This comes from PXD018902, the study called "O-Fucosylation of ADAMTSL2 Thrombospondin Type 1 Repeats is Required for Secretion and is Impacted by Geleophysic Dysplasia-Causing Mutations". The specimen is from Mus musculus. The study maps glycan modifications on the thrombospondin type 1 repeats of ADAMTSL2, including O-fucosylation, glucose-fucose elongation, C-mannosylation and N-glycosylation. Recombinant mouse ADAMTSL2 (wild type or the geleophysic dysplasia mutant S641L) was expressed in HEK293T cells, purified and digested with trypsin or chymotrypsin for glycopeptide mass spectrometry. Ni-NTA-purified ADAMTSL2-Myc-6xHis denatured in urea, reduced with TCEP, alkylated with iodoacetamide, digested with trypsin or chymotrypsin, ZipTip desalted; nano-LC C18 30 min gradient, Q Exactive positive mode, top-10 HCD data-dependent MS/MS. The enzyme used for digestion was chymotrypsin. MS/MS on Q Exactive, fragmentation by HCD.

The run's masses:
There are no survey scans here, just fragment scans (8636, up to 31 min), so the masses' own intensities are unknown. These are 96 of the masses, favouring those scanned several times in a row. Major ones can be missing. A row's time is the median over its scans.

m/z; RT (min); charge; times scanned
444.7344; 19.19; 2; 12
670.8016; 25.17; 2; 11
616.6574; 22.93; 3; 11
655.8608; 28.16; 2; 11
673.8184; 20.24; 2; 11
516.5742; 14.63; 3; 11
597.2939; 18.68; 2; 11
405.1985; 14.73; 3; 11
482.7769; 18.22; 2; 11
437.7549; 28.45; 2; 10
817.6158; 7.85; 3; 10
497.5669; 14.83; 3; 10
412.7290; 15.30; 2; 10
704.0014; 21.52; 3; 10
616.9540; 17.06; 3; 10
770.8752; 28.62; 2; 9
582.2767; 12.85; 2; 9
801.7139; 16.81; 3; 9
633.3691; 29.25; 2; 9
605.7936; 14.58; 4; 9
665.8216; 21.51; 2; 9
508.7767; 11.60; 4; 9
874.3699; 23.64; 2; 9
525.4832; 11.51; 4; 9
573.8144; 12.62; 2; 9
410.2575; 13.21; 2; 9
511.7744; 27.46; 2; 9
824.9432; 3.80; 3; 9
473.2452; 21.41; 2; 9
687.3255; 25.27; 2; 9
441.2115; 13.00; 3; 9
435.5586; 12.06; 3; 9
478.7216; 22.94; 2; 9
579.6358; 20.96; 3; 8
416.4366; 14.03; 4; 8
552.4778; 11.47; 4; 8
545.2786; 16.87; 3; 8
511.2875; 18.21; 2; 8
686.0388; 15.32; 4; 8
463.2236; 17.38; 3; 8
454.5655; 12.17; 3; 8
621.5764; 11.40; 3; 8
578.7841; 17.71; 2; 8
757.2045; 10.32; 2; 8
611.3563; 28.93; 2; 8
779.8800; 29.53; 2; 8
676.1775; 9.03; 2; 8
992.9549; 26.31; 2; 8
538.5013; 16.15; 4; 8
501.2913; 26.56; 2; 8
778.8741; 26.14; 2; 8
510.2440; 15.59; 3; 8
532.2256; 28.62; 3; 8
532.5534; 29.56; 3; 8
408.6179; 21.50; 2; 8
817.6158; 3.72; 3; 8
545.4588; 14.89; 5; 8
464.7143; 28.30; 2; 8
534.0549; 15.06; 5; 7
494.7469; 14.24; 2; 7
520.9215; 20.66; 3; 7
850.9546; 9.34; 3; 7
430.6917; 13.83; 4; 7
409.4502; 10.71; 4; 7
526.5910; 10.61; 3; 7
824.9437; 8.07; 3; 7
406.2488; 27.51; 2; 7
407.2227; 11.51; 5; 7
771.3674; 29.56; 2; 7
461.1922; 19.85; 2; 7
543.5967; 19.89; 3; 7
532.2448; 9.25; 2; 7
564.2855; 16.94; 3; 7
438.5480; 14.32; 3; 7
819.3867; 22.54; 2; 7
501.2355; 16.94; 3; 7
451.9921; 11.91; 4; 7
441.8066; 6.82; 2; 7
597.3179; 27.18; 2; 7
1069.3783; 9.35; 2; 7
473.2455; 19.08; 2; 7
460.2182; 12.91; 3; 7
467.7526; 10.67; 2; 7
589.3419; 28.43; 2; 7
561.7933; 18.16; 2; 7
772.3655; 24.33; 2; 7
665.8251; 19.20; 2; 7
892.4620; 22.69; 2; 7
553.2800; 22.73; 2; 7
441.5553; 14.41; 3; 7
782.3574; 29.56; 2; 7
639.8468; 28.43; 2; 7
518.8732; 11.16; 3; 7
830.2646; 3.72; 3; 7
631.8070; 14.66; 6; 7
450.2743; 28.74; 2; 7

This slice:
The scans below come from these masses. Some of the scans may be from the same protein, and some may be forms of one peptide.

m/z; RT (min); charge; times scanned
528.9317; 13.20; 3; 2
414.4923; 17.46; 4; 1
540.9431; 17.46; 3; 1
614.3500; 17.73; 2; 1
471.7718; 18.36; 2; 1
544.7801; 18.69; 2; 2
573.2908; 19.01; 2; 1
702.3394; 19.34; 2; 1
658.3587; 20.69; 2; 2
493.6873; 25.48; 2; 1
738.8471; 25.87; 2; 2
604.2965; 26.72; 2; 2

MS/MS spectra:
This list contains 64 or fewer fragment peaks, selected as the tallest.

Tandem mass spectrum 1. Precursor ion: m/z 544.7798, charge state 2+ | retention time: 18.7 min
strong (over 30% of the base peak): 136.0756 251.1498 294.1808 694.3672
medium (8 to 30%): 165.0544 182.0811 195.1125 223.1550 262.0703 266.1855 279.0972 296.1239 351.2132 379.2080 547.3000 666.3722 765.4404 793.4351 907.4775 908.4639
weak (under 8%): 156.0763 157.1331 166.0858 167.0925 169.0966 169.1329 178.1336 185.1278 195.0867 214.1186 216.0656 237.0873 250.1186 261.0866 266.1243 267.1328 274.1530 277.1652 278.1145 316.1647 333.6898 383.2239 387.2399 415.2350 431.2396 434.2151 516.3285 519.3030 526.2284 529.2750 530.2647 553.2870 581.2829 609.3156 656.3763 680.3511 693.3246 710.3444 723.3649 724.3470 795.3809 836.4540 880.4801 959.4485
Proposed peptide: IAGHPAFVNY [99%]
Source protein: Heterogeneous nuclear ribonucleoprotein L (Hnrnpl, Q8R081)
What each peak is: 136.0756 imm Y, 157.1331 a_2, 182.0811 y_1, 185.1278 b_2, 266.1243 internal-AGH, 274.1530 b_6^2, 278.1145 y_2-18, 279.0972 y_2-17, 296.1239 y_2, 316.1647 internal-PAF, 351.2132 a_4, 379.2080 b_4, 415.2350 internal-PAFV, 519.3030 a_6, 529.2750 internal-PAFVN, 547.3000 b_6, 666.3722 a_7, 693.3246 y_6-17, 694.3672 b_7, 710.3444 y_6, 765.4404 a_8, 793.4351 b_8, 907.4775 b_9

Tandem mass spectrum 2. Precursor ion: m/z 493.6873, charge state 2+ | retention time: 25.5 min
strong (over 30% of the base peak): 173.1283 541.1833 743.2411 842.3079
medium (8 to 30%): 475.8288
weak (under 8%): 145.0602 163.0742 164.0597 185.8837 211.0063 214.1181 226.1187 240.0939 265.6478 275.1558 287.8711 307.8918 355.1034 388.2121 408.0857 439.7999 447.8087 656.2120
Proposed peptide: none found

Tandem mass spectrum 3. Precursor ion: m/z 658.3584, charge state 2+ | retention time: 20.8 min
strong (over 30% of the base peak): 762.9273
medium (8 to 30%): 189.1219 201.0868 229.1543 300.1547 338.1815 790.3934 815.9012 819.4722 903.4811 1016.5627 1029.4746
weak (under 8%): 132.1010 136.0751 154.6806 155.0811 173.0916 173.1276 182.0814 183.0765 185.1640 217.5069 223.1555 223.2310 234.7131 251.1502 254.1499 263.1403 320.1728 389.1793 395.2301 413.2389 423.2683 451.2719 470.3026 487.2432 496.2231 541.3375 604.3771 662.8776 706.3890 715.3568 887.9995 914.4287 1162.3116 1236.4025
Proposed peptide: EAVILDKATGEGL [99%]
Source protein: Calsyntenin-3 (Clstn3, Q99JH7)
What each peak is: 132.1010 y_1, 173.0916 a_2, 183.0765 b_2-18, 189.1219 y_2, 201.0868 b_2, 300.1547 b_3, 395.2301 b_4-18, 413.2389 b_4, 790.3934 y_8, 903.4811 y_9, 1016.5627 y_10

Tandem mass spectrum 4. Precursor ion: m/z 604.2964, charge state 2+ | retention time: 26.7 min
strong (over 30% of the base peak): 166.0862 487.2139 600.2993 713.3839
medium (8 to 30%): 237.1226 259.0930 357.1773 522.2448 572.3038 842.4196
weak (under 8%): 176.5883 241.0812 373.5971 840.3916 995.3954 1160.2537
Proposed peptide: (+57.02)-VSNELLEEAF [75%]; else anything else [25%]
Source protein: Splicing factor, proline- and glutamine-rich (Sfpq, Q8VIJ6) (or a close relative), if the peptide is right
What each peak is: 166.0862 y_1, 237.1226 y_2, 241.0812 internal-EE-18, 259.0930 internal-EE, 357.1773 internal-NEL, 487.2139 b_4, 572.3038 a_5, 600.2993 b_5, 713.3839 b_6, 842.4196 b_7

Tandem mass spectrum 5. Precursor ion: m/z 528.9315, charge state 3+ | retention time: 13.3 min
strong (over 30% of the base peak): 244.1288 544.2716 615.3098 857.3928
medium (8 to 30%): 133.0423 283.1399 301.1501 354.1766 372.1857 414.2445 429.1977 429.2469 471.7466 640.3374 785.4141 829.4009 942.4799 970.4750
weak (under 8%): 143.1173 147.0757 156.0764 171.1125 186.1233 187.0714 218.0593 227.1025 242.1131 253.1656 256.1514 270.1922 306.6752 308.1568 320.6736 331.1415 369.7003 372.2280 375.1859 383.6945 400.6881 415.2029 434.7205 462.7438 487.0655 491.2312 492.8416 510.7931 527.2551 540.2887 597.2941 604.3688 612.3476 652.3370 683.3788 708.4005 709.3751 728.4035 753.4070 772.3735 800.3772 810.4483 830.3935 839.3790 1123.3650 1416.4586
Proposed peptide: VVSNSGAIC(+57.02)MVSFTL [60%]; else anything else [40%]
Source protein: Olfactory receptor (Or4c31, A0A2I3BQA3), if the peptide is right
What each peak is: 133.0423 imm C(cam), 283.1399 internal-VSN-18, 301.1501 internal-VSN, 527.2551 b_6-17, 544.2716 b_6, 597.2941 b_7-18, 615.3098 b_7, 728.4035 b_8, 839.3790 y_7-18, 857.3928 y_7, 970.4750 y_8

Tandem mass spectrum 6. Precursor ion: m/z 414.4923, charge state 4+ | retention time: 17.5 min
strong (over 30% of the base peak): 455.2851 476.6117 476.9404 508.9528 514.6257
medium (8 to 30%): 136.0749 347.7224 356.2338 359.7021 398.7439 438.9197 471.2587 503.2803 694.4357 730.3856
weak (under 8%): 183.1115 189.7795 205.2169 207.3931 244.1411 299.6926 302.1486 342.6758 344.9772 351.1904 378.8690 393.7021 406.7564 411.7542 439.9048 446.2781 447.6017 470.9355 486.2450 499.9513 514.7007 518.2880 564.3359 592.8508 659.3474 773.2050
Proposed peptide: LNSRQFPTPGIRRL [99%]
What each peak is: 244.1411 internal-SR, 347.7224 y_6-17^2, 356.2338 y_6^2, 406.7564 y_7^2, 446.2781 y_8-18^2, 447.6017 y_11^3, 455.2851 y_8^2, 476.6117 y_12^3, 514.6257 y_13^3, 592.8508 y_10^2, 694.4357 y_6-17

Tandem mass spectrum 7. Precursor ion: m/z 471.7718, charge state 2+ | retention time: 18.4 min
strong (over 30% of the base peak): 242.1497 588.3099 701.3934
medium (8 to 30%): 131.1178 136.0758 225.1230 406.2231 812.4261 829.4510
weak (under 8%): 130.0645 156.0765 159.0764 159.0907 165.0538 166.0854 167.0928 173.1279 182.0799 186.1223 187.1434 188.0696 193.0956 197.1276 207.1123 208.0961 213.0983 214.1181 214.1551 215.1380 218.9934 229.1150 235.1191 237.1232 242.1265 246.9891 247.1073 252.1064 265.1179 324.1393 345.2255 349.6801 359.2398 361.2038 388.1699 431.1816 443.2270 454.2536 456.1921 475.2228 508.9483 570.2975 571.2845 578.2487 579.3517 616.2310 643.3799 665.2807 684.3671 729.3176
Proposed peptide: LQIDNARL [98%]
What each peak is: 214.1551 a_2, 225.1230 b_2-17, 242.1497 b_2, 359.2398 y_3, 406.2231 b_7^2, 570.2975 y_5-18, 571.2845 y_5-17, 588.3099 y_5, 684.3671 y_6-17, 701.3934 y_6, 812.4261 y_7-17, 829.4510 y_7

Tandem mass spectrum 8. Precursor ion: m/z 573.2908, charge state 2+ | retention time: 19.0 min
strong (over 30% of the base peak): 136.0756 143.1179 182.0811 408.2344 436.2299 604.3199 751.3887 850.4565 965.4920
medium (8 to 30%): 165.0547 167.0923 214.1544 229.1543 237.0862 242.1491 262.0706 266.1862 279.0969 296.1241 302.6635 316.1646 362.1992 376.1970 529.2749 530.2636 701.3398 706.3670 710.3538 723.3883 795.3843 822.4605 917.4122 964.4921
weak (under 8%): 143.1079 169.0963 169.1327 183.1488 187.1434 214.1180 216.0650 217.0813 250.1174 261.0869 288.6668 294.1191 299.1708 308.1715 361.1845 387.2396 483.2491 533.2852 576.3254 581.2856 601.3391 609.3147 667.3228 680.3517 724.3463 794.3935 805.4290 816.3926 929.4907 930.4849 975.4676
Against scan 1, the neutral mass is about 57.02 Da heavier. Shared peaks include that scan's y_1, y_2 and y_6. Moved by the same mass, divided by the ion's charge: that scan's b_2 to 242.1491, b_4 to 436.2299, b_6 to 604.3199, b_6^2 to 302.6635, b_7 to 751.3887.
Proposed peptide: (+57.02)-IAGHPAFVNY [85%]; else anything else [15%]
Source protein: Heterogeneous nuclear ribonucleoprotein L (Hnrnpl, Q8R081)
What each peak is: 136.0756 imm Y, 143.1179 a_1, 169.0963 internal-PA, 182.0811 y_1, 214.1180 internal-VN, 214.1544 a_2, 242.1491 b_2, 279.0969 y_2-17, 296.1241 y_2, 299.1708 b_3, 302.6635 b_6^2, 316.1646 internal-PAF, 361.1845 internal-FVN, 376.1970 b_7^2, 408.2344 a_4, 436.2299 b_4, 529.2749 internal-PAFVN, 533.2852 b_5, 576.3254 a_6, 604.3199 b_6, 710.3538 y_6, 723.3883 a_7, 751.3887 b_7, 822.4605 a_8, 850.4565 b_8, 964.4921 b_9, 975.4676 y_9

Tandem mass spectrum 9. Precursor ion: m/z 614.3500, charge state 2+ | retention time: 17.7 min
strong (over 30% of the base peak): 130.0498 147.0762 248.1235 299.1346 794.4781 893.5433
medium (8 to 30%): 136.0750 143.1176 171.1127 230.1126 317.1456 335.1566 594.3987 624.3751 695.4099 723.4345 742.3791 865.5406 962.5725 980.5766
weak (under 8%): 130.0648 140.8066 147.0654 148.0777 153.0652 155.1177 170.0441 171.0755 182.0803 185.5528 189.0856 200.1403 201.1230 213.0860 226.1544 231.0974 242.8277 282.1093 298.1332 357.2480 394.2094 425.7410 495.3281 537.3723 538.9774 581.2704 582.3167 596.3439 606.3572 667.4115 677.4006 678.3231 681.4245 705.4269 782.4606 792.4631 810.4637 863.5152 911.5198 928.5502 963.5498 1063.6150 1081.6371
Proposed peptide: AVEGPKLVVSTQ [99%]
Source protein: Albumin (ALB, P02769, Bos taurus), a common contaminant
What each peak is: 130.0498 y_1-17, 143.1176 a_2, 147.0762 y_1, 148.0777 y_1 13C, 171.0755 internal-ST-18, 171.1127 b_2, 189.0856 internal-ST, 226.1544 internal-PK, 230.1126 y_2-18, 231.0974 y_2-17, 248.1235 y_2, 317.1456 y_3-18, 335.1566 y_3, 537.3723 internal-PKLVV, 582.3167 b_6, 667.4115 a_7, 677.4006 b_7-18, 695.4099 b_7, 794.4781 b_8, 893.5433 b_9, 911.5198 y_9-17, 928.5502 y_9, 962.5725 b_10-18, 963.5498 b_10-17, 980.5766 b_10, 1063.6150 b_11-18, 1081.6371 b_11

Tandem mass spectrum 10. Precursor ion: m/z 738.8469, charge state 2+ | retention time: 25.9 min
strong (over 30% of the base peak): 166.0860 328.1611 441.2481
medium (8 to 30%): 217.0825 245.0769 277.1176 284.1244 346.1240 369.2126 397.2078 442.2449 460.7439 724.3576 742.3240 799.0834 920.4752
Proposed peptide: (+57.02)-VGNLPADITEDEF [40%]; else anything else [60%]
Source protein: Splicing factor, proline- and glutamine-rich (Sfpq, Q8VIJ6), if the peptide is right
What each peak is: 166.0860 y_1, 217.0825 internal-ED-28, 245.0769 internal-ED, 277.1176 y_2-18, 284.1244 internal-PAD, 328.1611 b_3, 346.1240 internal-TED, 397.2078 internal-LPAD, 441.2481 b_4, 724.3576 b_7, 920.4752 b_9-18

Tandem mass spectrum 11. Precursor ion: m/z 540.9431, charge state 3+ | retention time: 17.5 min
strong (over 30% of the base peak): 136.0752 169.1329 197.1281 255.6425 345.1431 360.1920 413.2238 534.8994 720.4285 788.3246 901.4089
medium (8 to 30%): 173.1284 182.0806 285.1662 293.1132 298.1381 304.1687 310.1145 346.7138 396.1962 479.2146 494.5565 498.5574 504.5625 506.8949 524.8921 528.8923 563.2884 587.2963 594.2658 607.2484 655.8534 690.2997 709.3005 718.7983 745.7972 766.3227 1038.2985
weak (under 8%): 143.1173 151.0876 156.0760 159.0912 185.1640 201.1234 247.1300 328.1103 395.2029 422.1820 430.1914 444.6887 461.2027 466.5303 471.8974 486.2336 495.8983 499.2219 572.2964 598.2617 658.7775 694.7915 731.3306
Proposed peptide: QRQPPLLGDHPAEY [99%]
Source protein: Heterogeneous nuclear ribonucleoprotein L (Hnrnpl, Q8R081)
What each peak is: 136.0752 imm Y, 182.0806 y_1, 247.1300 b_4-17^2, 255.6425 b_4^2, 285.1662 b_2, 293.1132 y_2-18, 298.1381 internal-PAE, 304.1687 b_5^2, 310.1145 internal-GDH, 396.1962 b_3-17, 413.2238 b_3, 461.2027 y_4-18, 479.2146 y_4, 563.2884 b_10-17^2, 598.2617 y_5-18, 655.8534 b_12^2, 720.4285 b_6, 788.3246 y_7, 901.4089 y_8

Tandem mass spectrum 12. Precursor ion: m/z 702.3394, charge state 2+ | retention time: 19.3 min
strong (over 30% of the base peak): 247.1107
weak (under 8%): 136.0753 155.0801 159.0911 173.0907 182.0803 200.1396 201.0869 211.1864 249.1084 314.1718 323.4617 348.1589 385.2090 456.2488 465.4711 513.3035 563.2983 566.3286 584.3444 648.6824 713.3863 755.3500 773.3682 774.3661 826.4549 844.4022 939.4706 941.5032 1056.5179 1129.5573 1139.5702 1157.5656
Proposed peptide: AEIAKAELDDTPM [99%]
Source protein: Splicing factor, proline- and glutamine-rich (Sfpq, Q8VIJ6)
What each peak is: 173.0907 a_2, 200.1396 internal-AK, 201.0869 b_2, 247.1107 y_2, 314.1718 b_3, 348.1589 y_3, 385.2090 b_4, 513.3035 b_5, 566.3286 b_6-18, 584.3444 b_6, 713.3863 b_7, 826.4549 b_8, 941.5032 b_9, 1056.5179 b_10, 1139.5702 b_11-18, 1157.5656 b_11

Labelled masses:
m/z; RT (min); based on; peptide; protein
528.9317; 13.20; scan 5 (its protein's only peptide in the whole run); VVSNSGAIC(+57.02)MVSFTL (uncertain); Or4c31, if the peptide is right (rests on one peptide)
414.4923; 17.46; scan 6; LNSRQFPTPGIRRL; -
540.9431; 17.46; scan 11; QRQPPLLGDHPAEY; Hnrnpl
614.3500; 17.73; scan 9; AVEGPKLVVSTQ; ALB of Bos taurus, a contaminant
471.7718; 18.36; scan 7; LQIDNARL; -
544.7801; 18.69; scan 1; IAGHPAFVNY; Hnrnpl
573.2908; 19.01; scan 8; (+57.02)-IAGHPAFVNY; Hnrnpl
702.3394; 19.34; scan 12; AEIAKAELDDTPM; Sfpq
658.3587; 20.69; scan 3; EAVILDKATGEGL; Clstn3
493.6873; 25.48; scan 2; not assigned; -
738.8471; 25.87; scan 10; (+57.02)-VGNLPADITEDEF (only a guess); Sfpq, if the peptide is right
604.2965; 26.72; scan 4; (+57.02)-VSNELLEEAF (uncertain); Sfpq (or a close relative), if the peptide is right

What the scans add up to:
- Scans 1, 8 and 11: 2 peptides of Heterogeneous nuclear ribonucleoprotein L (Hnrnpl, Q8R081). These scans cover residues 161-170 and 301-314 of its 586 residues.